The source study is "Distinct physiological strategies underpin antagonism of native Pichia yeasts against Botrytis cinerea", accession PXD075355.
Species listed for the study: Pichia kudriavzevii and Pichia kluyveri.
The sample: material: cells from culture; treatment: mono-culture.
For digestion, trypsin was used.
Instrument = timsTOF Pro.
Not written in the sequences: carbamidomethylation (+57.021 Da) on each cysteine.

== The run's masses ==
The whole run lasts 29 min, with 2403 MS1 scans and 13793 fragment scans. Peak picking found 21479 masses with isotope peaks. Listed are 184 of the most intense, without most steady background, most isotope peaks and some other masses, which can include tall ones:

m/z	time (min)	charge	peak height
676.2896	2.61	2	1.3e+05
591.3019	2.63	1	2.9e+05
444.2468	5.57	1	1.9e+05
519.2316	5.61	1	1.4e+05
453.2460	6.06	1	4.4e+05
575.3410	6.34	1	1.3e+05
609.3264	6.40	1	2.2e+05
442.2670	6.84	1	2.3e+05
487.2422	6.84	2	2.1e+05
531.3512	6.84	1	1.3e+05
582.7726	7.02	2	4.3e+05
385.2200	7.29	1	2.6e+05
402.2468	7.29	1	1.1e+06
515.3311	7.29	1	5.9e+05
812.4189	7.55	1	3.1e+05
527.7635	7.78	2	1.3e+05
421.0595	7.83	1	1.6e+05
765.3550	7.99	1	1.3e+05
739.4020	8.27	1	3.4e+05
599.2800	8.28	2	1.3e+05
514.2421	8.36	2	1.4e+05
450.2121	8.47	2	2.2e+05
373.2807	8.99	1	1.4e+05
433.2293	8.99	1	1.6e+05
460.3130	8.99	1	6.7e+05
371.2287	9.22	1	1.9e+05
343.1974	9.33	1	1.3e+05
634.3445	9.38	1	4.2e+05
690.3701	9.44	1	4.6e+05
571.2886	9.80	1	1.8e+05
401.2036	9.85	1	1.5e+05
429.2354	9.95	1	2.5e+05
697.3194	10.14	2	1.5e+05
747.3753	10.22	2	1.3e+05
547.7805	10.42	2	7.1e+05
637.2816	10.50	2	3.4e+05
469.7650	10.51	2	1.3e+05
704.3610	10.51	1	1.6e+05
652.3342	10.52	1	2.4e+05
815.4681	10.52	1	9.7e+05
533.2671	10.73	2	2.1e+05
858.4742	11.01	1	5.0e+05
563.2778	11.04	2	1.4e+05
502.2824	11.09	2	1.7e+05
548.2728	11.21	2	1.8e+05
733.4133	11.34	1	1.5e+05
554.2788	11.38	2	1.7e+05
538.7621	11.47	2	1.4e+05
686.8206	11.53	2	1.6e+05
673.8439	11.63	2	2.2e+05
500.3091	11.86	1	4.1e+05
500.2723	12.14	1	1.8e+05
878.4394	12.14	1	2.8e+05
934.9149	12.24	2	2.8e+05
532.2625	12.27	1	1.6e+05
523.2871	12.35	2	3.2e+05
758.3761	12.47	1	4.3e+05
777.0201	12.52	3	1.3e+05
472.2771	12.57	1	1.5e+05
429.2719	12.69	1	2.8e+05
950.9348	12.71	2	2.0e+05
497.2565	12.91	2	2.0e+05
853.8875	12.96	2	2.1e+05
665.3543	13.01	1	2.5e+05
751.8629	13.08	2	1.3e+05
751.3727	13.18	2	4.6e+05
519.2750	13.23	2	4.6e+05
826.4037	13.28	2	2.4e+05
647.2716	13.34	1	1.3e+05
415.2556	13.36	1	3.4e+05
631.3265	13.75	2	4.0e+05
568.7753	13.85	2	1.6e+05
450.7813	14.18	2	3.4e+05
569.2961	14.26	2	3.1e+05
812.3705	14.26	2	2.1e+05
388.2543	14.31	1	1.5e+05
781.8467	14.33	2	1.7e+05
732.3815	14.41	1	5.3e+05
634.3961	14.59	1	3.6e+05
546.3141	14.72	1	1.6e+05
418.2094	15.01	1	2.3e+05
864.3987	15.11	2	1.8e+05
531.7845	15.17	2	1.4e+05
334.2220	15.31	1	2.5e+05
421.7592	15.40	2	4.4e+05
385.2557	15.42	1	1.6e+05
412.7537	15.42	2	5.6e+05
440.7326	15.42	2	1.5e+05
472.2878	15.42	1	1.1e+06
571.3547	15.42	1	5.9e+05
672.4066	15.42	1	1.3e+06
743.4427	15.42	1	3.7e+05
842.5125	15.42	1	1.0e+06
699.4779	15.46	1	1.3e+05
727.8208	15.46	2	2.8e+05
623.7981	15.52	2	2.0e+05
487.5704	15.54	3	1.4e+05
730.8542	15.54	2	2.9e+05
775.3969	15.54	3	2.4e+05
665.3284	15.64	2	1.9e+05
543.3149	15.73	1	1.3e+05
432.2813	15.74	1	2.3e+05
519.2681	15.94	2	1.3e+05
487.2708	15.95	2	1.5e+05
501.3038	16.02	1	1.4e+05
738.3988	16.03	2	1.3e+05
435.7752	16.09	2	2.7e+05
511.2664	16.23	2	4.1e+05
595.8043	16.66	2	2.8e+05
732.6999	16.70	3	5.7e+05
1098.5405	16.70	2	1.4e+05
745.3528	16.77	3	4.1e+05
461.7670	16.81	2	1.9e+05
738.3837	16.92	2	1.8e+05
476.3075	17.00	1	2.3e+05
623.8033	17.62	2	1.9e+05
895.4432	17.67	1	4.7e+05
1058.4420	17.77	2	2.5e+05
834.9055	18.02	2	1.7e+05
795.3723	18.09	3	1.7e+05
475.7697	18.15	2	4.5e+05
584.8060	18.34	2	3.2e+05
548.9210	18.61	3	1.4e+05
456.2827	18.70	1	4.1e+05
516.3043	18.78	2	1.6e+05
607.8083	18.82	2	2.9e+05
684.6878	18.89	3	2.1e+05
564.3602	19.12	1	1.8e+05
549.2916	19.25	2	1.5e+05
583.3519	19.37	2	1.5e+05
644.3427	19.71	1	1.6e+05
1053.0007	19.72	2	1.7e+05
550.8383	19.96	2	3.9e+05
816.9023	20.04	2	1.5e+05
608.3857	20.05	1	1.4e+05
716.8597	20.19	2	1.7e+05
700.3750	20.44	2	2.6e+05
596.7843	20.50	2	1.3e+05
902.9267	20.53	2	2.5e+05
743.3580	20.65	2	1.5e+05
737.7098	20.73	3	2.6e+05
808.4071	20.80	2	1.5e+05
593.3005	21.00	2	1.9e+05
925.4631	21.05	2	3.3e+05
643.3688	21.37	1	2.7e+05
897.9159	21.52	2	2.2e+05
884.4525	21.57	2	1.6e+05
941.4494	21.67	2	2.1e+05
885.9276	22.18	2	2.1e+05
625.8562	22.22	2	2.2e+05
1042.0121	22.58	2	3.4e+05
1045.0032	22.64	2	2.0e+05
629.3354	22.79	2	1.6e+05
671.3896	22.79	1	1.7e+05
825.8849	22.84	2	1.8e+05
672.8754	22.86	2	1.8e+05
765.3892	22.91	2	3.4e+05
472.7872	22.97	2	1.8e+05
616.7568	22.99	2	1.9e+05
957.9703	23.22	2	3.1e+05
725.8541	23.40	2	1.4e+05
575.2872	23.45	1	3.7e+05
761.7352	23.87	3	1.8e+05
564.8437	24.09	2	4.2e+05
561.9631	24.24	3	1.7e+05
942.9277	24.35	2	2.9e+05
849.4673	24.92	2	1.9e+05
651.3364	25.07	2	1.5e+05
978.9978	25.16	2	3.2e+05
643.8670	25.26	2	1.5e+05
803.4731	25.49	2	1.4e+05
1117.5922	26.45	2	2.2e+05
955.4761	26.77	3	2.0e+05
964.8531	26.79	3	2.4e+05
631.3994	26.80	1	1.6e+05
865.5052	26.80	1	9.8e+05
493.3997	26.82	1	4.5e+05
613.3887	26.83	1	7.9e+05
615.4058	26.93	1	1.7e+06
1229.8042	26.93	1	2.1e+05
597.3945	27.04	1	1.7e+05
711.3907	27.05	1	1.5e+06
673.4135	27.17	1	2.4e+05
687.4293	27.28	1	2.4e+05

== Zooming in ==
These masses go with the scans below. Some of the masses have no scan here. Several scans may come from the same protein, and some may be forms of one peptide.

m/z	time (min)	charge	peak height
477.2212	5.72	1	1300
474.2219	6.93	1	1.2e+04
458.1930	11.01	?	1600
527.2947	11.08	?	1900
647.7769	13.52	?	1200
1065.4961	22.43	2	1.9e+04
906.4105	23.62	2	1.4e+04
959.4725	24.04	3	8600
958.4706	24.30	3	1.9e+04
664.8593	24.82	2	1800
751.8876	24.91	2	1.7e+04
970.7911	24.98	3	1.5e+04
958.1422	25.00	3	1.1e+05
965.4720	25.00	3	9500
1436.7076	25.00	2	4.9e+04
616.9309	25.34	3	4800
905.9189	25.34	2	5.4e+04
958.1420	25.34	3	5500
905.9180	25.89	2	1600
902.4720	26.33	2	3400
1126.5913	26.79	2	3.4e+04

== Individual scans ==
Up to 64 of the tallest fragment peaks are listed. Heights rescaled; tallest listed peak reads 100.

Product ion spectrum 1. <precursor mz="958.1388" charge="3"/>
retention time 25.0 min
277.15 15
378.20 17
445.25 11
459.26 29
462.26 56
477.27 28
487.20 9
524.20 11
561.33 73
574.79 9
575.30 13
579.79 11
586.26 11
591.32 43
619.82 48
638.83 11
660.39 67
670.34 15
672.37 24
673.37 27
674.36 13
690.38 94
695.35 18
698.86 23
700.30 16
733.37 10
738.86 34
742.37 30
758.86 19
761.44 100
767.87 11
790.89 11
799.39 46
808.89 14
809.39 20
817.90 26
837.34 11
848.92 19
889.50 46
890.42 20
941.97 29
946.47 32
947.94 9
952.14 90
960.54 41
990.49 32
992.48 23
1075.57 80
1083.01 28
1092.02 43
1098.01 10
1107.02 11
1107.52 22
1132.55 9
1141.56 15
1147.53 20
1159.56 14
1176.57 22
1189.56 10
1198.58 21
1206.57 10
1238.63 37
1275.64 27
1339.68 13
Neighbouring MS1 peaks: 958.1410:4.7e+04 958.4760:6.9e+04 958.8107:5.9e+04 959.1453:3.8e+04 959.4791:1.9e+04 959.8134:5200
Annotated peaks: 462.26 = y4, 561.33 = y5 +V, 660.39 = y6 +V, 761.44 = y7 +T, 889.50 = y8 +Q, 445.25 = y8 2+, 960.54 = y9 +A, 1075.57 = y10 +D, 1238.63 = y11 +Y, 619.82 = y11 2+, 1339.68 = y12 +T, 670.34 = y12 2+, 698.86 = y13 2+ +G, 742.37 = y14 2+ +S, 799.39 = y15 2+ +N, 848.92 = y16 2+ +V, 941.97 = y17 2+ +W, 1092.02 = y20 2+ +GNE, 1141.56 = y21 2+ +V, 1198.58 = y22 2+ +N, 277.15 = b2 +IY, 378.20 = b3 +T, 477.27 = b4 +V, 591.32 = b5 +N, 690.38 = b6 +V, 990.49 = b9 +GNE, 1176.57 = b10 +W, 1275.64 = b11 +V, 733.37 = y14-H2O 2+, 1083.01 = y20-H2O 2+, 1132.55 = y21-H2O 2+, 1189.56 = y22-H2O 2+, 459.26 = b4-H2O, 672.37 = b6-H2O, 1159.56 = b10-NH3, 952.14 = parent-H2O 3+, 487.20 = internal GNEW
Proposed peptide: IYTVNVGNEWVNSGTYDAQTVVDTVK - 99%

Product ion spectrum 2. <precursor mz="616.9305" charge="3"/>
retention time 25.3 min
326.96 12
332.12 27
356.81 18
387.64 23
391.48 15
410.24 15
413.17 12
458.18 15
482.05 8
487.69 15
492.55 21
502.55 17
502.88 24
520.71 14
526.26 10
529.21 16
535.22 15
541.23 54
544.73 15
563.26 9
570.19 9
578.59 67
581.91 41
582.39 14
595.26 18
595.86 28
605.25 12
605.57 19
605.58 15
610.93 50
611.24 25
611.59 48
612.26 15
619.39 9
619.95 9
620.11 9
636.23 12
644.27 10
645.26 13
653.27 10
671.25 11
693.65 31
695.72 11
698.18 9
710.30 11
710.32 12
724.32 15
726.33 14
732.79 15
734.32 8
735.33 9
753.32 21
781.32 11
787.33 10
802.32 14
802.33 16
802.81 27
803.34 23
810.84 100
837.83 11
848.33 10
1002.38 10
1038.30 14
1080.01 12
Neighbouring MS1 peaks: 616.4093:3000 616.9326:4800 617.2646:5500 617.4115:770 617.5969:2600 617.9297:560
Annotated peaks: 563.26 = y4, 734.32 = y6 +NG, 653.27 = y10 2+, 753.32 = y12 2+ +SL, 502.55 = y12 3+, 810.84 = y13 2+ +D, 578.59 = y14 3+ +I, 1002.38 = b8, 802.32 = y13-NH3 2+, 413.17 = b4-H2O, 610.93 = parent-H2O 3+, 611.24 = parent-NH3 3+
Proposed peptide: DIDSLYEQLNGDWSR plus a calcium ion in place of two protons (+37.947 Da), site not determined - 40%

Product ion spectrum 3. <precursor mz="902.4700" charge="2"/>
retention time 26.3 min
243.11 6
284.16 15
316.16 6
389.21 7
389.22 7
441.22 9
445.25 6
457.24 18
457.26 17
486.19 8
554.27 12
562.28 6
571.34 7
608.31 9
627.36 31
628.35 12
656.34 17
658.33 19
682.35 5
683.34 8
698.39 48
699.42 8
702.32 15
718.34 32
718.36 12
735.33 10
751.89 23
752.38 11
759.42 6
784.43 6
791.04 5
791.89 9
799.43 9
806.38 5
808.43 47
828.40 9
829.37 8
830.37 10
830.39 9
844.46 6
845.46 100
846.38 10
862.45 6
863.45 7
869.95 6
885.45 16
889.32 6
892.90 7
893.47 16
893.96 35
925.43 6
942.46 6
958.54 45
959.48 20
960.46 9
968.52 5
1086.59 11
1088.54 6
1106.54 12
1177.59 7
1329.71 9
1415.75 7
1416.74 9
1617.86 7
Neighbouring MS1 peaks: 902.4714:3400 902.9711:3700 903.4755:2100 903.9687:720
Annotated peaks: 457.24 = y3 +FYK, 627.36 = y5 +GL, 698.39 = y6 +A, 845.46 = y7 +F, 958.54 = y8 +I, 1086.59 = y9 +Q, 1415.75 = y12 +SNQ, 751.89 = y13 2+ +S, 808.43 = y14 2+ +L, 389.21 = b4, 718.34 = b7 +SNQ, 846.38 = b8 +Q, 959.48 = b9 +I, 1106.54 = b10 +F, 1177.59 = b11 +A, 656.34 = y11-NH3 2+, 799.43 = y14-H2O 2+, 284.16 = b3-H2O, 828.40 = b8-H2O, 829.37 = b8-NH3, 942.46 = b9-NH3, 1088.54 = b10-H2O, 893.47 = parent-H2O 2+, 893.96 = parent-NH3 2+, 243.11 = internal NQ, 389.22 = internal QIF, 1416.74 = y12 13C
Proposed peptide: STLSSNQQIFAGLFYK - 99%

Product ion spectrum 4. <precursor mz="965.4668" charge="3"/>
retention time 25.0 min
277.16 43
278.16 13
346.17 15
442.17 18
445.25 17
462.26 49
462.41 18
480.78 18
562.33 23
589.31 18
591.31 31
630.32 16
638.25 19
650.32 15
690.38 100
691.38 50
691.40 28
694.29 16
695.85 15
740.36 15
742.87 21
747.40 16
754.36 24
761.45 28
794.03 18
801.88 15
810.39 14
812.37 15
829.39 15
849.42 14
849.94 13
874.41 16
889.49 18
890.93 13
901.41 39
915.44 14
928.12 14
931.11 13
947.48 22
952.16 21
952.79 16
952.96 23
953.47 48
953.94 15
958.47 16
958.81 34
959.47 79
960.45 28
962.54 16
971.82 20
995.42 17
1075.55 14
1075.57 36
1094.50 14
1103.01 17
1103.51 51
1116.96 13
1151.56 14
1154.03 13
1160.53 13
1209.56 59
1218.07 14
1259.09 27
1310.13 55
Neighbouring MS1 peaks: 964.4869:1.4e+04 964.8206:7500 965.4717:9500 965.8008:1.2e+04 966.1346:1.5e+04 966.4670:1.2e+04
Annotated peaks: 462.26 = y4, 761.45 = y7 +TVV, 889.49 = y8 +Q, 445.25 = y8 2+, 952.96 = y17 2+, 1103.01 = y20 2+ +GNE, 1209.56 = y22 2+ +NV, 1259.09 = y23 2+ +V, 277.16 = b2 +IY, 591.31 = b5 +TVN, 690.38 = b6 +V, 747.40 = b7 +G, 1094.50 = y20-NH3 2+, 959.47 = parent-H2O 3+
Proposed peptide: IYTVNVGNEWVNSGTYDAQTVVDTVK, carrying a sodium ion in place of a proton (+21.982 Da) at an undetermined site - 40%

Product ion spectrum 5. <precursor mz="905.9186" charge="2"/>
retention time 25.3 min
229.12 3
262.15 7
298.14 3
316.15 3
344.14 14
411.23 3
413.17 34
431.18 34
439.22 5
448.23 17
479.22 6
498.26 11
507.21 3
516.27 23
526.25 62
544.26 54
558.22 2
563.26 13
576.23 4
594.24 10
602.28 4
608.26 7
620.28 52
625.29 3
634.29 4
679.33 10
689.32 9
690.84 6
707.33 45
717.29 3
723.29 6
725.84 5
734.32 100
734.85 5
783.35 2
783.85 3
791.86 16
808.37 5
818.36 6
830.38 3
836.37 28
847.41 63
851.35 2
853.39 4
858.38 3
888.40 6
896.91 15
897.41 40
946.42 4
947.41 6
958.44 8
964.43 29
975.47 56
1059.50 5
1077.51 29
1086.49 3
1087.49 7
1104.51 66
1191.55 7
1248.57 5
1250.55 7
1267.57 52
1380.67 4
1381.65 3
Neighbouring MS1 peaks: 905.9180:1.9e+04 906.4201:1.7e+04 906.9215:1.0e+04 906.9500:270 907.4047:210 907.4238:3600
Annotated peaks: 262.15 = y2 +SR, 448.23 = y3 +W, 563.26 = y4 +D, 620.28 = y5 +G, 734.32 = y6 +N, 847.41 = y7 +L, 975.47 = y8 +Q, 1104.51 = y9 +E, 1267.57 = y10 +Y, 634.29 = y10 2+, 1380.67 = y11 +L, 791.86 = y13 2+ +DS, 229.12 = b2 +DI, 344.14 = b3 +D, 431.18 = b4 +S, 544.26 = b5 +L, 707.33 = b6 +Y, 836.37 = b7 +E, 964.43 = b8 +Q, 1077.51 = b9 +L, 1191.55 = b10 +N, 1248.57 = b11 +G, 717.29 = y6-NH3, 830.38 = y7-NH3, 958.44 = y8-NH3, 1086.49 = y9-H2O, 1087.49 = y9-NH3, 1250.55 = y10-NH3, 625.29 = y10-H2O 2+, 725.84 = y12-NH3 2+, 783.35 = y13-NH3 2+, 413.17 = b4-H2O, 526.25 = b5-H2O, 689.32 = b6-H2O, 818.36 = b7-H2O, 946.42 = b8-H2O, 947.41 = b8-NH3, 1059.50 = b9-H2O, 316.15 = a3, 516.27 = a5, 679.33 = a6, 808.37 = a7, 896.91 = parent-H2O 2+, 897.41 = parent-NH3 2+, 479.22 = internal DSLY, 783.85 = y13-NH3 2+ 13C
Proposed peptide: DIDSLYEQLNGDWSR - 99%

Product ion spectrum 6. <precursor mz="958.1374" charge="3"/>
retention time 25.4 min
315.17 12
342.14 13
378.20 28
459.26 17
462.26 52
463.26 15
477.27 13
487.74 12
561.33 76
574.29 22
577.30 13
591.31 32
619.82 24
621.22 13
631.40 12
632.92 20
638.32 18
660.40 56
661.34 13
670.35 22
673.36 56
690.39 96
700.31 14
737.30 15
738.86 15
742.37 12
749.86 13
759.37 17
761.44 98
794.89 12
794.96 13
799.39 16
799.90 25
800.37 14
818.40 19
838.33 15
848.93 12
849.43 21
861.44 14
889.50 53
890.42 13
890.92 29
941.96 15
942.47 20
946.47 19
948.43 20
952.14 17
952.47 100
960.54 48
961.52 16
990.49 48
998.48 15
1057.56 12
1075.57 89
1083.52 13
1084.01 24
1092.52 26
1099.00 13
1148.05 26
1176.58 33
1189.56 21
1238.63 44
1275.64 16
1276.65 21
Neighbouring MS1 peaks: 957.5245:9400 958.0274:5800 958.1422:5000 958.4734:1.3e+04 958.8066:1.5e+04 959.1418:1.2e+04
The same precursor as scan 1 and at about the same time. Recurring here: that scan's y10, y11, y11 2+, y12 2+, y14 2+, y15 2+, y16 2+ and y17 2+.
Annotated peaks: 462.26 = y4, 561.33 = y5 +V, 660.40 = y6 +V, 761.44 = y7 +T, 889.50 = y8 +Q, 960.54 = y9 +A, 1075.57 = y10 +D, 1238.63 = y11 +Y, 619.82 = y11 2+, 670.35 = y12 2+ +T, 742.37 = y14 2+ +SG, 799.39 = y15 2+ +N, 848.93 = y16 2+ +V, 941.96 = y17 2+ +W, 378.20 = b3 +IYT, 477.27 = b4 +V, 591.31 = b5 +N, 690.39 = b6 +V, 861.44 = b8 +GN, 990.49 = b9 +E, 1176.58 = b10 +W, 1275.64 = b11 +V, 1057.56 = y10-H2O, 661.34 = y12-H2O 2+, 1083.52 = y20-NH3 2+, 1189.56 = y22-H2O 2+, 459.26 = b4-H2O, 574.29 = b5-NH3, 673.36 = b6-NH3, 952.14 = parent-H2O 3+, 952.47 = parent-NH3 3+, 315.17 = internal TVN, 849.43 = y16 2+ 13C, 1276.65 = b11 13C
Proposed peptide: IYTVNVGNEWVNSGTYDAQTVVDTVK - 99%

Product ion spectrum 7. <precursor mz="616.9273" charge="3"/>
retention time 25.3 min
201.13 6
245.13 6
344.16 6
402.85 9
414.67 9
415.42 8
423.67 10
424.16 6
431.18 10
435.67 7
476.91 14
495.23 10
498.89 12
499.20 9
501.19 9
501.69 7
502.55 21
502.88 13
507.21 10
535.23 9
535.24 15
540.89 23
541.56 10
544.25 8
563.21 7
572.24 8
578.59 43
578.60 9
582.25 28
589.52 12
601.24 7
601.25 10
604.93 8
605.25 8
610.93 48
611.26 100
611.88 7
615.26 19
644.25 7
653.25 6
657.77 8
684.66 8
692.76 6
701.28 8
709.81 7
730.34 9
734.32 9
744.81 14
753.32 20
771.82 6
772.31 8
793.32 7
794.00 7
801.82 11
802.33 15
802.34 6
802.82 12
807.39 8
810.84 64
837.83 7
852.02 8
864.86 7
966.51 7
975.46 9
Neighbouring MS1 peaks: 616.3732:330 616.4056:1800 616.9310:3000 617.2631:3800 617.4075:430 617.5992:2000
Annotated peaks: 734.32 = y6, 709.81 = y11 2+, 753.32 = y12 2+ +S, 502.55 = y12 3+, 810.84 = y13 2+ +D, 540.89 = y13 3+, 578.59 = y14 3+ +I, 431.18 = b4, 245.13 = y2-NH3, 563.21 = y9-NH3 2+, 744.81 = y12-NH3 2+, 802.33 = y13-NH3 2+, 610.93 = parent-H2O 3+, 611.26 = parent-NH3 3+
Proposed peptide: DIDSLYEQLNGDWSR and a calcium ion in place of two protons (+37.947 Da), position not fixed by the fragments - 40%

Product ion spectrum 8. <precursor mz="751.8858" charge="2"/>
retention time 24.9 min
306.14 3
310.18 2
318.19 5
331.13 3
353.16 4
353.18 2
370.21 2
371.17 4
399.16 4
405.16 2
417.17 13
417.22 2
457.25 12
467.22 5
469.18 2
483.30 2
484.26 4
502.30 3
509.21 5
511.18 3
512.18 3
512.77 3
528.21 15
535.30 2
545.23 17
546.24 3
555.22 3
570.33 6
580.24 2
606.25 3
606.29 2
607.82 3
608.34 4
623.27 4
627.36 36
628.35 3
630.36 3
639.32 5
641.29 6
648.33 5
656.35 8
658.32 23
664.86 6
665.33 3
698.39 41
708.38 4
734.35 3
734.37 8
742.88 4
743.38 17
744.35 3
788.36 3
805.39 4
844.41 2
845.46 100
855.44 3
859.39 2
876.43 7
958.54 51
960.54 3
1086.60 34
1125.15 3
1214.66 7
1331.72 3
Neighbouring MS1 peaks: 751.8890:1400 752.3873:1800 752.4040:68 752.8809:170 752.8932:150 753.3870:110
Compared with scan 3, the neutral mass is about 301.17 Da lighter. Recurring here: scan 3's y3, y5, y6, y7, y8 and y9. Moved by the same mass: scan 3's b7 to 417.17 (b4 here), b8 to 545.23 (b5 here), b9 to 658.32 (b6 here), b11 to 876.43 (b8 here).
Annotated peaks: 310.18 = y2 +YK, 457.25 = y3 +F, 570.33 = y4 +L, 627.36 = y5 +G, 698.39 = y6 +A, 845.46 = y7 +F, 958.54 = y8 +I, 1086.60 = y9 +Q, 1214.66 = y10 +Q, 607.82 = y10 2+, 664.86 = y11 2+ +N, 708.38 = y12 2+ +S, 417.17 = b4, 545.23 = b5 +Q, 658.32 = b6 +I, 805.39 = b7 +F, 876.43 = b8 +A, 535.30 = y9-NH3 2+, 656.35 = y11-NH3 2+, 399.16 = b4-H2O, 528.21 = b5-NH3, 641.29 = b6-NH3, 788.36 = b7-NH3, 859.39 = b8-NH3, 742.88 = parent-H2O 2+, 743.38 = parent-NH3 2+, 371.17 = internal NQQ, 484.26 = internal NQQI
Proposed peptide: SSNQQIFAGLFYK - 99%

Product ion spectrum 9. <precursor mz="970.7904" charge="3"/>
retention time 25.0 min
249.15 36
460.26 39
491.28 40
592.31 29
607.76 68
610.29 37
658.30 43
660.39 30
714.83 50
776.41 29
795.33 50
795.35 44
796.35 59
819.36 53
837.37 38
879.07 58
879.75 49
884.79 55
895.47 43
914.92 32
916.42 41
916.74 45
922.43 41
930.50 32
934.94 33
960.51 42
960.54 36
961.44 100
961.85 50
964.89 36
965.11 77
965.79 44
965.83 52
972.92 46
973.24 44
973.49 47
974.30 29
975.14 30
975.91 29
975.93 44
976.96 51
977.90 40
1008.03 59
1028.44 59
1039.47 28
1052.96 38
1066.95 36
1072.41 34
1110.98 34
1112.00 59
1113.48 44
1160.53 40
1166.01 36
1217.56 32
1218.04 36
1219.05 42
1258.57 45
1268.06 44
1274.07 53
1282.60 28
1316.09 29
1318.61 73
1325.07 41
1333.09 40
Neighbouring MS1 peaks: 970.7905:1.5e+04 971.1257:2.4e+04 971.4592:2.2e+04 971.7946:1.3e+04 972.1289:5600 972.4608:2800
Annotated peaks: 660.39 = y6, 960.54 = y9 +AQT, 1110.98 = y20 2+, 1160.53 = y21 2+ +V, 1217.56 = y22 2+ +N, 1028.44 = b9, 1258.57 = y23-NH3 2+, 965.11 = parent-NH3 3+
Proposed peptide: IYTVNVGNEWVNSGTYDAQTVVDTVK + a calcium ion in place of two protons (+37.947 Da) (site open) - 40%

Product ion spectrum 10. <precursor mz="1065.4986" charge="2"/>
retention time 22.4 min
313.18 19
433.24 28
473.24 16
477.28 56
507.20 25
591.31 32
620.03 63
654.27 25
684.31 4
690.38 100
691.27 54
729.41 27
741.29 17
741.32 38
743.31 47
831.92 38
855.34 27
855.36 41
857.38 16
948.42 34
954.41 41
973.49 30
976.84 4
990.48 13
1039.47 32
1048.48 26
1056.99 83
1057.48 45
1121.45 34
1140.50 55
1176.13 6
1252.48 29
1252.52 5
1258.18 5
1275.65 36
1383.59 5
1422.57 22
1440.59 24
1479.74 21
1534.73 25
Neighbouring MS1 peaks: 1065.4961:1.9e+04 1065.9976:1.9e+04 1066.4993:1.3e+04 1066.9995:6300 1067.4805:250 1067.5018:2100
Relative to scan 6, the neutral mass is about 742.41 Da lighter. Shared peaks include scan 6's b4, b5, b6, b9 and b11.
Annotated peaks: 654.27 = y6, 741.29 = y7 +S, 855.34 = y8 +N, 954.41 = y9 +V, 1140.50 = y10 +W, 1383.59 = y12 +NE, 1440.59 = y13 +G, 477.28 = b4, 591.31 = b5 +N, 690.38 = b6 +V, 990.48 = b9 +GNE, 1275.65 = b11 +WV, 1252.52 = y11-NH3, 1422.57 = y13-H2O, 1056.99 = parent-NH3 2+
Proposed peptide: IYTVNVGNEWVNSGTYDAQ - 99%

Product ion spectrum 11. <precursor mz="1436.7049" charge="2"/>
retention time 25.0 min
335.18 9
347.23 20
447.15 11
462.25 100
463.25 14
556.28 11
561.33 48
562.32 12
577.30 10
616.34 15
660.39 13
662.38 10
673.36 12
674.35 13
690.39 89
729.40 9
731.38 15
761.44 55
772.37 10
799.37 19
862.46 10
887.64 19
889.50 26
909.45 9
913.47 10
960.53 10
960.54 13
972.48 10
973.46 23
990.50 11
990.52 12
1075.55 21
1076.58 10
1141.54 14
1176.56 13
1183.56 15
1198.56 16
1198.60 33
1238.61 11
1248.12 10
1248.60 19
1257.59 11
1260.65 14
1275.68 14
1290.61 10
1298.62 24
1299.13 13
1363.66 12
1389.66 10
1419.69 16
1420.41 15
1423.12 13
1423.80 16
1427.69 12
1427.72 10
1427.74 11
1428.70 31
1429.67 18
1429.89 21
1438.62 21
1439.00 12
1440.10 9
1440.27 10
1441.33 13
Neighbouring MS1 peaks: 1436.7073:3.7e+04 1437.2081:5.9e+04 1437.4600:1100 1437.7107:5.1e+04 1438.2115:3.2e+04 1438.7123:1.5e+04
Same neutral mass as scan 1, at another charge and at about the same time. Shared peaks include that scan's y7, y8, y9, y10, y11, y15 2+, y21 2+ and y22 2+.
Annotated peaks: 347.23 = y3 +TVK, 462.25 = y4 +D, 561.33 = y5 +V, 660.39 = y6 +V, 761.44 = y7 +T, 889.50 = y8 +Q, 960.53 = y9 +A, 1075.55 = y10 +D, 1238.61 = y11 +Y, 799.37 = y15 2+, 1141.54 = y21 2+, 1198.56 = y22 2+ +N, 1248.12 = y23 2+ +V, 1298.62 = y24 2+ +T, 690.39 = b6, 990.50 = b9 +GNE, 1176.56 = b10 +W, 1389.66 = b12 +VN, 673.36 = b6-NH3, 729.40 = b7-H2O, 972.48 = b9-H2O, 973.46 = b9-NH3, 1257.59 = b11-H2O, 1427.69 = parent-H2O 2+
Proposed peptide: IYTVNVGNEWVNSGTYDAQTVVDTVK - 99%

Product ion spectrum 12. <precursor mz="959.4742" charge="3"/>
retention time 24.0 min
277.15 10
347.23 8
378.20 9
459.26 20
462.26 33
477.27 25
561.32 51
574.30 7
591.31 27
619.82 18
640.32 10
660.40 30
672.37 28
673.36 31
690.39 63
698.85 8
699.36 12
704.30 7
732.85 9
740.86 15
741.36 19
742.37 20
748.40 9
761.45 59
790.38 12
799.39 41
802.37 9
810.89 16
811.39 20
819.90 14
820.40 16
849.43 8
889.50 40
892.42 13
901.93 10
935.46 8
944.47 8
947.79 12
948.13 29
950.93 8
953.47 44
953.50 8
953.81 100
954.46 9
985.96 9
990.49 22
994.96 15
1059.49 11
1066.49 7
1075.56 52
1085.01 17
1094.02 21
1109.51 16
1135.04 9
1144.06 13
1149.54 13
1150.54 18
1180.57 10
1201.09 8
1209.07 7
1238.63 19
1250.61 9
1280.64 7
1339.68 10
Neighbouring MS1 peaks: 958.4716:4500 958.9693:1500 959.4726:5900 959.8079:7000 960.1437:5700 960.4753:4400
Relative to scan 11, this peptide measures about 4.01 Da heavier. Recurring here: that scan's y4, y5, y6, y7, y8, y10, y11 and y15 2+. Shifted by that mass: scan 11's b10 to 1180.57.
Annotated peaks: 347.23 = y3 +TVK, 462.26 = y4 +D, 561.32 = y5 +V, 660.40 = y6 +V, 761.45 = y7 +T, 889.50 = y8 +Q, 1075.56 = y10 +DA, 1238.63 = y11 +Y, 619.82 = y11 2+, 1339.68 = y12 +T, 698.85 = y13 2+ +G, 742.37 = y14 2+ +S, 799.39 = y15 2+ +N, 1094.02 = y20 2+, 277.15 = b2 +IY, 378.20 = b3 +T, 477.27 = b4 +V, 591.31 = b5 +N, 690.39 = b6 +V, 990.49 = b9 +GNE, 1180.57 = b10 +W[+3.9949], 790.38 = y15-H2O 2+, 935.46 = y17-NH3 2+, 1085.01 = y20-H2O 2+, 1135.04 = y21-NH3 2+, 459.26 = b4-H2O, 672.37 = b6-H2O, 673.36 = b6-NH3, 953.47 = parent-H2O 3+, 953.81 = parent-NH3 3+, 699.36 = y13 2+ 13C
Proposed peptide: IYTVNVGNEW[+3.9949]VNSGTYDAQTVVDTVK - 90%

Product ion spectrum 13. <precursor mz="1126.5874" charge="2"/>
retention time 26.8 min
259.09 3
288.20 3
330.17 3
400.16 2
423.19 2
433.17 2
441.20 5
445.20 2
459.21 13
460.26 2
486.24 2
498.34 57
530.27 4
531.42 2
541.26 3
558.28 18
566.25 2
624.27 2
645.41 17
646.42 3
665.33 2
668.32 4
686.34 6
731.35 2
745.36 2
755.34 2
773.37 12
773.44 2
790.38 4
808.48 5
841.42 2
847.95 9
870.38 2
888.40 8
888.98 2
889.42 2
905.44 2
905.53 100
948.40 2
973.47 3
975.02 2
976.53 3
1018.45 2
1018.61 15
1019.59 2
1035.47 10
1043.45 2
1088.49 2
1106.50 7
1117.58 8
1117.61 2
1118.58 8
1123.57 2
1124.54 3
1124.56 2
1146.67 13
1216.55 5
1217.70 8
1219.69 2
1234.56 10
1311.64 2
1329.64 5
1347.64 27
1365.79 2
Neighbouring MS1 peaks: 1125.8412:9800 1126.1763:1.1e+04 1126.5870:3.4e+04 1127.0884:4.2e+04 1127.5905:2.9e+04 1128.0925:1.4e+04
Annotated peaks: 288.20 = y2 +IR, 498.34 = y4 +PI, 645.41 = y5 +F, 808.48 = y6 +Y, 905.53 = y7 +P, 1018.61 = y8 +L, 1146.67 = y9 +Q, 1217.70 = y10 +A, 847.95 = y14 2+, 330.17 = b3 +SLE, 459.21 = b4 +E, 558.28 = b5 +V, 686.34 = b6 +Q, 773.37 = b7 +S, 888.40 = b8 +D, 1035.47 = b9 +F, 1106.50 = b10 +A, 1234.56 = b11 +Q, 1347.64 = b12 +L, 888.98 = y15-NH3 2+, 441.20 = b4-H2O, 668.32 = b6-H2O, 870.38 = b8-H2O, 1018.45 = b9-NH3, 1088.49 = b10-H2O, 1216.55 = b11-H2O, 1329.64 = b12-H2O, 1117.58 = parent-H2O 2+
Proposed peptide: SLEEVQSDFAQLPYFPIIR - 99%

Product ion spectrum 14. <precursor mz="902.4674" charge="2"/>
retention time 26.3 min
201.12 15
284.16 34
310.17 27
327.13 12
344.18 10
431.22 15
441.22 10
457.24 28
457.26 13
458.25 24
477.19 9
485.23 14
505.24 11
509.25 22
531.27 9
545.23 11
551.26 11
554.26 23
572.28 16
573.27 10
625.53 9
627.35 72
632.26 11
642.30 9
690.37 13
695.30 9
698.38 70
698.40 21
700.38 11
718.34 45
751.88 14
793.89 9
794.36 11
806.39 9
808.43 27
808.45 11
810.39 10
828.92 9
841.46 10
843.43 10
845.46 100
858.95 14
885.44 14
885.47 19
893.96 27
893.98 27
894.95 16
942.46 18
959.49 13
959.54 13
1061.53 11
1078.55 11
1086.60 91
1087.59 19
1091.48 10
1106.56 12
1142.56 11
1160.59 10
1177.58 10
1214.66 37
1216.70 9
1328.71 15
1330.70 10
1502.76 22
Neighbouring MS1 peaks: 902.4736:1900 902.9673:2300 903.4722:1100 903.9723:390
Same precursor as scan 3 and at about the same time. Shared peaks include that scan's b11, y3, y5, y6, y7, y9, y13 2+ and y14 2+.
Annotated peaks: 310.17 = y2 +YK, 457.24 = y3 +F, 627.35 = y5 +GL, 698.38 = y6 +A, 845.46 = y7 +F, 1086.60 = y9 +QI, 1214.66 = y10 +Q, 1328.71 = y11 +N, 1502.76 = y13 +SS, 751.88 = y13 2+, 808.43 = y14 2+ +L, 858.95 = y15 2+ +T, 718.34 = b7, 959.49 = b9 +QI, 1106.56 = b10 +F, 1177.58 = b11 +A, 284.16 = b3-H2O, 942.46 = b9-NH3, 1078.55 = a10, 893.96 = parent-NH3 2+, 201.12 = internal LS
Proposed peptide: STLSSNQQIFAGLFYK - 99%

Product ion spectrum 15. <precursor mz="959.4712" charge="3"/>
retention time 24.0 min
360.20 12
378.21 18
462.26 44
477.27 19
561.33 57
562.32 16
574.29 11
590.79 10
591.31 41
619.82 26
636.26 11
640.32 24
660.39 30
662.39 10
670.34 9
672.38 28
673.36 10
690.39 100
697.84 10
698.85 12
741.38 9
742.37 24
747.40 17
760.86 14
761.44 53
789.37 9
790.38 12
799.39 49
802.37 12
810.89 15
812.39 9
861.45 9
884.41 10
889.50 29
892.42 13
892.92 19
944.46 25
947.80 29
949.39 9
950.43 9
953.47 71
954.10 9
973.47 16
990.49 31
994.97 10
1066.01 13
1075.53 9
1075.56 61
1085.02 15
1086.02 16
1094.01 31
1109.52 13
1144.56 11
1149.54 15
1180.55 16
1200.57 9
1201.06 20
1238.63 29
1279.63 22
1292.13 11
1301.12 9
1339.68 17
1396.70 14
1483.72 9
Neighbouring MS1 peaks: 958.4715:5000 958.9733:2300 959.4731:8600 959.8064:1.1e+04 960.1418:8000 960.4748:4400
Same precursor as scan 12 and at about the same time. The peaks in common include that scan's y10, y11, y11 2+, y12, y13 2+, y14 2+, y15 2+ and y20 2+.
Annotated peaks: 462.26 = y4, 561.33 = y5 +V, 660.39 = y6 +V, 761.44 = y7 +T, 889.50 = y8 +Q, 1075.56 = y10 +DA, 1238.63 = y11 +Y, 619.82 = y11 2+, 1339.68 = y12 +T, 670.34 = y12 2+, 1396.70 = y13 +G, 698.85 = y13 2+, 1483.72 = y14 +S, 742.37 = y14 2+, 799.39 = y15 2+ +N, 1094.01 = y20 2+, 1200.57 = y22 2+ +NV, 378.21 = b3 +IYT, 477.27 = b4 +V, 591.31 = b5 +N, 690.39 = b6 +V, 747.40 = b7 +G, 861.45 = b8 +N, 990.49 = b9 +E, 1180.55 = b10 +W[+3.9949], 1279.63 = b11 +V, 790.38 = y15-H2O 2+, 1085.02 = y20-H2O 2+, 1292.13 = y24-NH3 2+, 360.20 = b3-H2O, 574.29 = b5-NH3, 672.38 = b6-H2O, 673.36 = b6-NH3, 973.47 = b9-NH3, 662.39 = a6, 953.47 = parent-H2O 3+, 1201.06 = y22 2+ 13C
Proposed peptide: IYTVNVGNEW[+3.9949]VNSGTYDAQTVVDTVK - 90%

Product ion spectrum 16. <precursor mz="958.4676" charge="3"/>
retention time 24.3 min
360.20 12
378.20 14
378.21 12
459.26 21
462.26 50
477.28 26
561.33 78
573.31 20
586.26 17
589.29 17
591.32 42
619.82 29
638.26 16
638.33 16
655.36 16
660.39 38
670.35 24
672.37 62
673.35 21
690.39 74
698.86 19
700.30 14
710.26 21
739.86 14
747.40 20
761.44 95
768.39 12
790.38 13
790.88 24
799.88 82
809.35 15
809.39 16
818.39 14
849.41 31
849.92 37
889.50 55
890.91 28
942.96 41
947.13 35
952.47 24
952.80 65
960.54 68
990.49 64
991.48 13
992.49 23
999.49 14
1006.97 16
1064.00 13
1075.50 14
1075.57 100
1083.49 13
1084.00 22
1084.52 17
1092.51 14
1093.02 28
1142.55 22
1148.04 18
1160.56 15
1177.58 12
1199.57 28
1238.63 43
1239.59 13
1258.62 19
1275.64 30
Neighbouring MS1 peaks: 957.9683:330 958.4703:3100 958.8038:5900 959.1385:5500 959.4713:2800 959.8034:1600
Against scan 11, this peptide measures about 0.99 Da heavier. Recurring here: scan 11's y4, y5, y6, y7, y8, y9, y10 and y11. Moved by the same mass, divided by the ion's charge: scan 11's y15 2+ to 799.88.
Annotated peaks: 462.26 = y4, 561.33 = y5 +V, 660.39 = y6 +V, 761.44 = y7 +T, 889.50 = y8 +Q, 960.54 = y9 +A, 1075.57 = y10 +D, 1238.63 = y11 +Y, 619.82 = y11 2+, 670.35 = y12 2+ +T, 698.86 = y13 2+ +G, 799.88 = y15 2+ +N[+0.9840]S, 849.41 = y16 2+ +V, 1006.97 = y18 2+ +EW, 1064.00 = y19 2+ +N, 1092.51 = y20 2+ +G, 378.20 = b3 +IYT, 477.28 = b4 +V, 591.32 = b5 +N, 690.39 = b6 +V, 747.40 = b7 +G, 990.49 = b9 +NE, 1275.64 = b11 +WV, 790.88 = y15-H2O 2+, 1083.49 = y20-H2O 2+, 1084.00 = y20-NH3 2+, 1239.59 = y23-H2O 2+, 360.20 = b3-H2O, 459.26 = b4-H2O, 573.31 = b5-H2O, 672.37 = b6-H2O, 673.35 = b6-NH3, 1258.62 = b11-NH3, 952.47 = parent-H2O 3+, 952.80 = parent-NH3 3+, 1093.02 = y20 2+ 13C
Proposed peptide: IYTVNVGNEWVN[+0.9840]SGTYDAQTVVDTVK - 90%

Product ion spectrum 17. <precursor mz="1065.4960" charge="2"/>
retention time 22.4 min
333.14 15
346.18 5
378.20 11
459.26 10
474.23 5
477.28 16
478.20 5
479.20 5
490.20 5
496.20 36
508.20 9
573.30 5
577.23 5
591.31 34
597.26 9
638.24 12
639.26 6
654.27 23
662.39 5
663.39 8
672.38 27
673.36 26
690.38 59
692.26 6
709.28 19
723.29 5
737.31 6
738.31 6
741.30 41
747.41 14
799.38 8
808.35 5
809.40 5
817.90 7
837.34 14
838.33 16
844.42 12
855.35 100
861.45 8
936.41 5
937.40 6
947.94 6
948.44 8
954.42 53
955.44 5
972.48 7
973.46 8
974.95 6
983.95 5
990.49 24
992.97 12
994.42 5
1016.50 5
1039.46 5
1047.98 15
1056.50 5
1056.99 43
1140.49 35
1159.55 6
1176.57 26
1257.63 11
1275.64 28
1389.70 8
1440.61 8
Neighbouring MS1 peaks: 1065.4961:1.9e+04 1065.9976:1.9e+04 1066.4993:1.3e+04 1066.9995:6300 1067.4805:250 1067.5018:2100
The same precursor as scan 10 and at about the same time. Recurring here: that scan's b9, b11, y6, y7, y8, y9, y10 and y13.
Annotated peaks: 333.14 = y3 +DAQ, 496.20 = y4 +Y, 597.26 = y5 +T, 654.27 = y6 +G, 741.30 = y7 +S, 855.35 = y8 +N, 954.42 = y9 +V, 1140.49 = y10 +W, 1440.61 = y13 +GNE, 378.20 = b3 +IYT, 477.28 = b4 +V, 591.31 = b5 +N, 690.38 = b6 +V, 747.41 = b7 +G, 861.45 = b8 +N, 990.49 = b9 +E, 1176.57 = b10 +W, 1275.64 = b11 +V, 1389.70 = b12 +N, 478.20 = y4-H2O, 723.29 = y7-H2O, 837.34 = y8-H2O, 838.33 = y8-NH3, 936.41 = y9-H2O, 937.40 = y9-NH3, 459.26 = b4-H2O, 573.30 = b5-H2O, 672.38 = b6-H2O, 673.36 = b6-NH3, 844.42 = b8-NH3, 972.48 = b9-H2O, 973.46 = b9-NH3, 1159.55 = b10-NH3, 1257.63 = b11-H2O, 662.39 = a6, 1056.50 = parent-H2O 2+, 1056.99 = parent-NH3 2+
Proposed peptide: IYTVNVGNEWVNSGTYDAQ - 99%

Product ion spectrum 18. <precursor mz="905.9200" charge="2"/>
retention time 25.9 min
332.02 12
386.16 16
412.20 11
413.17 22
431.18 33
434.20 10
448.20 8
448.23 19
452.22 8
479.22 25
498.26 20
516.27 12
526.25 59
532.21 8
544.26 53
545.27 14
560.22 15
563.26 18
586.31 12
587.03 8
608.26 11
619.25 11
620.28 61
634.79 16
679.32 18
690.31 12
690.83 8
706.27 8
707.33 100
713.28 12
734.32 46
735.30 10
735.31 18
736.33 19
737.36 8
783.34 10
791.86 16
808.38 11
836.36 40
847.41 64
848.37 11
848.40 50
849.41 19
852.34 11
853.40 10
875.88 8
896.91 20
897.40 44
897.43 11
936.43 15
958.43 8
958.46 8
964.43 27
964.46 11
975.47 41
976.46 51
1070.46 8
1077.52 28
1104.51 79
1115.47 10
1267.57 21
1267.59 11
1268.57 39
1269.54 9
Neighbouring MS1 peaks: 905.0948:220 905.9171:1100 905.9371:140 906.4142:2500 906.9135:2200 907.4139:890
Same precursor as scan 5. Recurring here: that scan's y4, y5, y6, y7, y8, y9, y10 and y13 2+.
Annotated peaks: 448.23 = y3 +WSR, 563.26 = y4 +D, 620.28 = y5 +G, 734.32 = y6 +N, 847.41 = y7 +L, 975.47 = y8 +Q, 1104.51 = y9 +E, 1267.57 = y10 +Y, 690.83 = y11 2+ +L, 791.86 = y13 2+ +DS, 848.40 = y14 2+ +I, 431.18 = b4, 544.26 = b5 +L, 707.33 = b6 +Y, 836.36 = b7 +E, 964.43 = b8 +Q, 1077.52 = b9 +L, 958.43 = y8-NH3, 783.34 = y13-NH3 2+, 413.17 = b4-H2O, 526.25 = b5-H2O, 516.27 = a5, 808.38 = a7, 936.43 = a8, 896.91 = parent-H2O 2+, 897.40 = parent-NH3 2+, 479.22 = internal DSLY
Proposed peptide: DIDSLYEQLNGDWSR - 99%

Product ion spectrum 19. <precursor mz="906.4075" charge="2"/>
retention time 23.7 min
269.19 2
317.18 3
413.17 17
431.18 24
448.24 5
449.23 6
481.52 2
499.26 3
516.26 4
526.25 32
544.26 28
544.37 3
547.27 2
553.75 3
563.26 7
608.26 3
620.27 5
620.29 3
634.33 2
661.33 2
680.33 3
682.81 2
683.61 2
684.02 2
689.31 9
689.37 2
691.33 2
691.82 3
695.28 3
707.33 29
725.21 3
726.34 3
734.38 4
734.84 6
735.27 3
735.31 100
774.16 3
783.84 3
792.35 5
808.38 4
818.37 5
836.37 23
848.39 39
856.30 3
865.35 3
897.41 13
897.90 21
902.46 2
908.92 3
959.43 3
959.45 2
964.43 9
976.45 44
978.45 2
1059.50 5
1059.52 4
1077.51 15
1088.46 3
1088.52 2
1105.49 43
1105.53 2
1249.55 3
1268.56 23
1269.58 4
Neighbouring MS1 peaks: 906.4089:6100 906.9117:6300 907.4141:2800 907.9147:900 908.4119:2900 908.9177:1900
Against scan 18, this peptide measures about 0.98 Da heavier. The peaks in common include scan 18's b4, b5, b6, b7, b8, b9, y4 and y5. Shifted by that mass: that scan's y6 to 735.31, y7 to 848.39, y8 to 976.45, y9 to 1105.49, y10 to 1268.56.
Annotated peaks: 563.26 = y4, 620.27 = y5 +G, 735.31 = y6 +N[+0.9840], 848.39 = y7 +L, 976.45 = y8 +Q, 1105.49 = y9 +E, 1268.56 = y10 +Y, 691.33 = y11 2+ +L, 734.84 = y12 2+ +S, 792.35 = y13 2+ +D, 431.18 = b4, 544.26 = b5 +L, 707.33 = b6 +Y, 836.37 = b7 +E, 964.43 = b8 +Q, 1077.51 = b9 +L, 1249.55 = b11 +N[+0.9840]G, 959.43 = y8-NH3, 1088.46 = y9-NH3, 682.81 = y11-NH3 2+, 783.84 = y13-NH3 2+, 413.17 = b4-H2O, 526.25 = b5-H2O, 689.31 = b6-H2O, 1059.50 = b9-H2O, 808.38 = a7, 897.41 = parent-H2O 2+, 897.90 = parent-NH3 2+
Proposed peptide: DIDSLYEQLN[+0.9840]GDWSR - 99%

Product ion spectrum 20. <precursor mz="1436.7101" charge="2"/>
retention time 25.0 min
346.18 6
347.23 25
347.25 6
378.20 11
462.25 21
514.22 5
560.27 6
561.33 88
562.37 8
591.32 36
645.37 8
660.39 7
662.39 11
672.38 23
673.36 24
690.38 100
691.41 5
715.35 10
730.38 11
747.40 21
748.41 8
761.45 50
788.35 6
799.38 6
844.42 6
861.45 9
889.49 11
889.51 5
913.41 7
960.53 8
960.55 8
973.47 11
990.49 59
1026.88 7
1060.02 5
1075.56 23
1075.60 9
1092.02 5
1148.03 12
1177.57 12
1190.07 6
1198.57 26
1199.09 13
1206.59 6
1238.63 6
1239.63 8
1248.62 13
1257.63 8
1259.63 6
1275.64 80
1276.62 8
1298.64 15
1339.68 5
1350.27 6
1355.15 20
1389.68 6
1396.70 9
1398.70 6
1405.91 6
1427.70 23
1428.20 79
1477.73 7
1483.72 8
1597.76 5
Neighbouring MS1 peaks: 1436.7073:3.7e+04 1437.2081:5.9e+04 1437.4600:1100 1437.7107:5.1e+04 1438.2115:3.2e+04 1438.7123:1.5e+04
Same precursor as scan 11 and at about the same time. Shared peaks include that scan's y7, y8, y9, y10, y11, y15 2+, y22 2+ and y24 2+.
Annotated peaks: 347.23 = y3 +TVK, 462.25 = y4 +D, 561.33 = y5 +V, 660.39 = y6 +V, 761.45 = y7 +T, 889.49 = y8 +Q, 960.53 = y9 +A, 1075.56 = y10 +D, 1238.63 = y11 +Y, 1339.68 = y12 +T, 1396.70 = y13 +G, 1483.72 = y14 +S, 1597.76 = y15 +N, 799.38 = y15 2+, 1092.02 = y20 2+, 1198.57 = y22 2+ +NV, 1298.64 = y24 2+ +TV, 378.20 = b3 +IYT, 591.32 = b5 +VN, 690.38 = b6 +V, 747.40 = b7 +G, 861.45 = b8 +N, 990.49 = b9 +E, 1275.64 = b11 +WV, 1389.68 = b12 +N, 1190.07 = y22-NH3 2+, 672.38 = b6-H2O, 673.36 = b6-NH3, 730.38 = b7-NH3, 844.42 = b8-NH3, 973.47 = b9-NH3, 1257.63 = b11-H2O, 662.39 = a6, 1427.70 = parent-H2O 2+, 1428.20 = parent-NH3 2+, 1239.63 = y11 13C
Proposed peptide: IYTVNVGNEWVNSGTYDAQTVVDTVK - 99%

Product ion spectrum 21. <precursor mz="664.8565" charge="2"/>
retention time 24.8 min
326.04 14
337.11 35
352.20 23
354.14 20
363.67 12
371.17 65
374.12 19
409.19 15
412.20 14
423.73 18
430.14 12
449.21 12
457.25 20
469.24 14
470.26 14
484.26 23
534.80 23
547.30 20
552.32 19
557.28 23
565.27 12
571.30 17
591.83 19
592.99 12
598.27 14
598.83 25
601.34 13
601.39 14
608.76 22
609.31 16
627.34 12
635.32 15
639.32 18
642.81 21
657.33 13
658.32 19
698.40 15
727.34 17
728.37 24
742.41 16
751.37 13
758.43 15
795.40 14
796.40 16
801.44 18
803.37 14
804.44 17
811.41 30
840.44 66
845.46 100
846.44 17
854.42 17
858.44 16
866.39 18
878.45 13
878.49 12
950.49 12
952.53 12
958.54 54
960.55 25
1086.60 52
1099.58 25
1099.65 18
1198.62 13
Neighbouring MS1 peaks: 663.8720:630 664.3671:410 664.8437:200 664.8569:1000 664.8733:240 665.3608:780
Compared with scan 8, this peptide measures about 174.06 Da lighter. Recurring here: scan 8's y3, y5, y6, y7, y8 and y9. Shifted by that mass: that scan's b5 to 371.17 (b3 here), b6 to 484.26 (b4 here).
Annotated peaks: 457.25 = y3 +FYK, 627.34 = y5 +GL, 698.40 = y6 +A, 845.46 = y7 +F, 958.54 = y8 +I, 1086.60 = y9 +Q, 371.17 = b3 +NQQ, 484.26 = b4 +I, 552.32 = y4-H2O, 354.14 = b3-NH3
Proposed peptide: NQQIFAGLFYK - 99%

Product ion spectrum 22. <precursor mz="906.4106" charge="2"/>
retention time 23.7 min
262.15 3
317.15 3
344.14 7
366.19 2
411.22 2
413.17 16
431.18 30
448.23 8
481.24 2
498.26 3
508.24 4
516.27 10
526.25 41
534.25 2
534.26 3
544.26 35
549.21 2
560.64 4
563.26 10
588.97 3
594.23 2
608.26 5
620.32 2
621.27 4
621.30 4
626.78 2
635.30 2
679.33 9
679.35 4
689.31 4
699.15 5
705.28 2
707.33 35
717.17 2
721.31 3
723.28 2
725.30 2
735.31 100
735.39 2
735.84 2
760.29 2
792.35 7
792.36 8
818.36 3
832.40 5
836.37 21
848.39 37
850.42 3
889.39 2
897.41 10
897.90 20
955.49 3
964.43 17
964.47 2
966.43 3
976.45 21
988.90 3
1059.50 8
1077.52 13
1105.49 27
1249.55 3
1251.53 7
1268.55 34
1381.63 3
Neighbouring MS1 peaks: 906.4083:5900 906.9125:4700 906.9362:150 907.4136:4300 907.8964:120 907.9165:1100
Annotated peaks: 262.15 = y2 +SR, 448.23 = y3 +W, 563.26 = y4 +D, 735.31 = y6 +N[+0.9840]G, 848.39 = y7 +L, 976.45 = y8 +Q, 1105.49 = y9 +E, 1268.55 = y10 +Y, 1381.63 = y11 +L, 792.35 = y13 2+ +DS, 344.14 = b3 +DID, 431.18 = b4 +S, 544.26 = b5 +L, 707.33 = b6 +Y, 836.37 = b7 +E, 964.43 = b8 +Q, 1077.52 = b9 +L, 1249.55 = b11 +N[+0.9840]G, 1251.53 = y10-NH3, 413.17 = b4-H2O, 526.25 = b5-H2O, 689.31 = b6-H2O, 818.36 = b7-H2O, 1059.50 = b9-H2O, 516.27 = a5, 679.33 = a6, 897.41 = parent-H2O 2+, 897.90 = parent-NH3 2+
Proposed peptide: DIDSLYEQLN[+0.9840]GDWSR - 45%

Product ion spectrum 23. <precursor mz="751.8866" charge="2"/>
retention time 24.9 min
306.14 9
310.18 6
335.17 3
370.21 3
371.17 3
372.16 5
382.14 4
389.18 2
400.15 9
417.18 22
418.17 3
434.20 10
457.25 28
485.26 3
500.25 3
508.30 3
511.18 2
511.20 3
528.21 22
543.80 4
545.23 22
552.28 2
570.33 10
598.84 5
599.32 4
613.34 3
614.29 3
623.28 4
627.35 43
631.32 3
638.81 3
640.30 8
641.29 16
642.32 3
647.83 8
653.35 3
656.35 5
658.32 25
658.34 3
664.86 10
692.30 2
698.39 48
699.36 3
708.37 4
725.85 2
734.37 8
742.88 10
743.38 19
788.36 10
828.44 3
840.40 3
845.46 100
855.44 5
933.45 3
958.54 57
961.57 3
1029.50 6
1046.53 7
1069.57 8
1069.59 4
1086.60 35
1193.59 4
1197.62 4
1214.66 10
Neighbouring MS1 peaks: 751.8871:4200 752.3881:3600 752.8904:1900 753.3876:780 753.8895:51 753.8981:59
Same precursor as scan 8 and at about the same time. Shared peaks include scan 8's y5, y6, y7, y8, y9, y10, y11 2+ and y12 2+.
Annotated peaks: 310.18 = y2 +YK, 457.25 = y3 +F, 570.33 = y4 +L, 627.35 = y5 +G, 698.39 = y6 +A, 845.46 = y7 +F, 958.54 = y8 +I, 1086.60 = y9 +Q, 543.80 = y9 2+, 1214.66 = y10 +Q, 664.86 = y11 2+ +N, 708.37 = y12 2+ +S, 417.18 = b4, 545.23 = b5 +Q, 658.32 = b6 +I, 933.45 = b9 +FAG, 1046.53 = b10 +L, 1193.59 = b11 +F, 828.44 = y7-NH3, 1069.57 = y9-NH3, 1197.62 = y10-NH3, 599.32 = y10-NH3 2+, 656.35 = y11-NH3 2+, 699.36 = y12-H2O 2+, 400.15 = b4-NH3, 528.21 = b5-NH3, 640.30 = b6-H2O, 641.29 = b6-NH3, 788.36 = b7-NH3, 1029.50 = b10-NH3, 389.18 = a4, 742.88 = parent-H2O 2+, 743.38 = parent-NH3 2+, 370.21 = internal QQI, 371.17 = internal NQQ
Proposed peptide: SSNQQIFAGLFYK - 99%

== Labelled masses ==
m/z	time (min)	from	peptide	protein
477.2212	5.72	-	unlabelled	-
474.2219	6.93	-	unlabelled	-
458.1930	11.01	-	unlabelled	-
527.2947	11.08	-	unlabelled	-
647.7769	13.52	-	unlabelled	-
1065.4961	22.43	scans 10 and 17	IYTVNVGNEWVNSGTYDAQ	Cell surface mannoprotein MP65 (A0A099NZ18)
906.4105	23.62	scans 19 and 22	DIDSLYEQLN[+0.9840]GDWSR	Cell surface mannoprotein MP65 (A0A099NZ18)
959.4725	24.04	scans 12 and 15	IYTVNVGNEW[+3.9949]VNSGTYDAQTVVDTVK	Cell surface mannoprotein MP65 (A0A099NZ18)
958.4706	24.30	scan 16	IYTVNVGNEWVN[+0.9840]SGTYDAQTVVDTVK	Cell surface mannoprotein MP65 (A0A099NZ18)
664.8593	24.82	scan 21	NQQIFAGLFYK	Cell surface mannoprotein MP65 (A0A099NZ18)
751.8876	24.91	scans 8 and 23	SSNQQIFAGLFYK	Cell surface mannoprotein MP65 (A0A099NZ18)
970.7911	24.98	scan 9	IYTVNVGNEWVNSGTYDAQTVVDTVK with a calcium ion in place of two protons (+37.947 Da) (unlocalised) (only a guess)	Cell surface mannoprotein MP65 (A0A099NZ18), if the peptide is right
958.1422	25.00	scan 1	IYTVNVGNEWVNSGTYDAQTVVDTVK	Cell surface mannoprotein MP65 (A0A099NZ18)
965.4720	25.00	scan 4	IYTVNVGNEWVNSGTYDAQTVVDTVK, carrying a sodium ion in place of a proton (+21.982 Da) at an undetermined site (only a guess)	Cell surface mannoprotein MP65 (A0A099NZ18), if the peptide is right
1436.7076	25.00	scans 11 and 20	IYTVNVGNEWVNSGTYDAQTVVDTVK	Cell surface mannoprotein MP65 (A0A099NZ18)
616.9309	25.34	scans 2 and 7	DIDSLYEQLNGDWSR with a calcium ion in place of two protons (+37.947 Da); the site is not settled (only a guess)	Cell surface mannoprotein MP65 (A0A099NZ18), if the peptide is right
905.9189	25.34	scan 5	DIDSLYEQLNGDWSR	Cell surface mannoprotein MP65 (A0A099NZ18)
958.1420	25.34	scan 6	IYTVNVGNEWVNSGTYDAQTVVDTVK	Cell surface mannoprotein MP65 (A0A099NZ18)
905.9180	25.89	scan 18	DIDSLYEQLNGDWSR	Cell surface mannoprotein MP65 (A0A099NZ18)
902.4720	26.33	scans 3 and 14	STLSSNQQIFAGLFYK	Cell surface mannoprotein MP65 (A0A099NZ18)
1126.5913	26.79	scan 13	SLEEVQSDFAQLPYFPIIR	Cell surface mannoprotein MP65 (A0A099NZ18)

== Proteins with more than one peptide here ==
- Scans 1, 3, 5, 6, 8, 10, 11, 12, 13, 14, 15, 16, 17, 18, 19, 20, 21 and 23: 7 peptides of Cell surface mannoprotein MP65 (JL09_g3586, A0A099NZ18). These scans cover residues 150-168, 182-197 and 203-243 of its 380 residues. Scans 2, 4, 7, 9 and 22 may belong here too.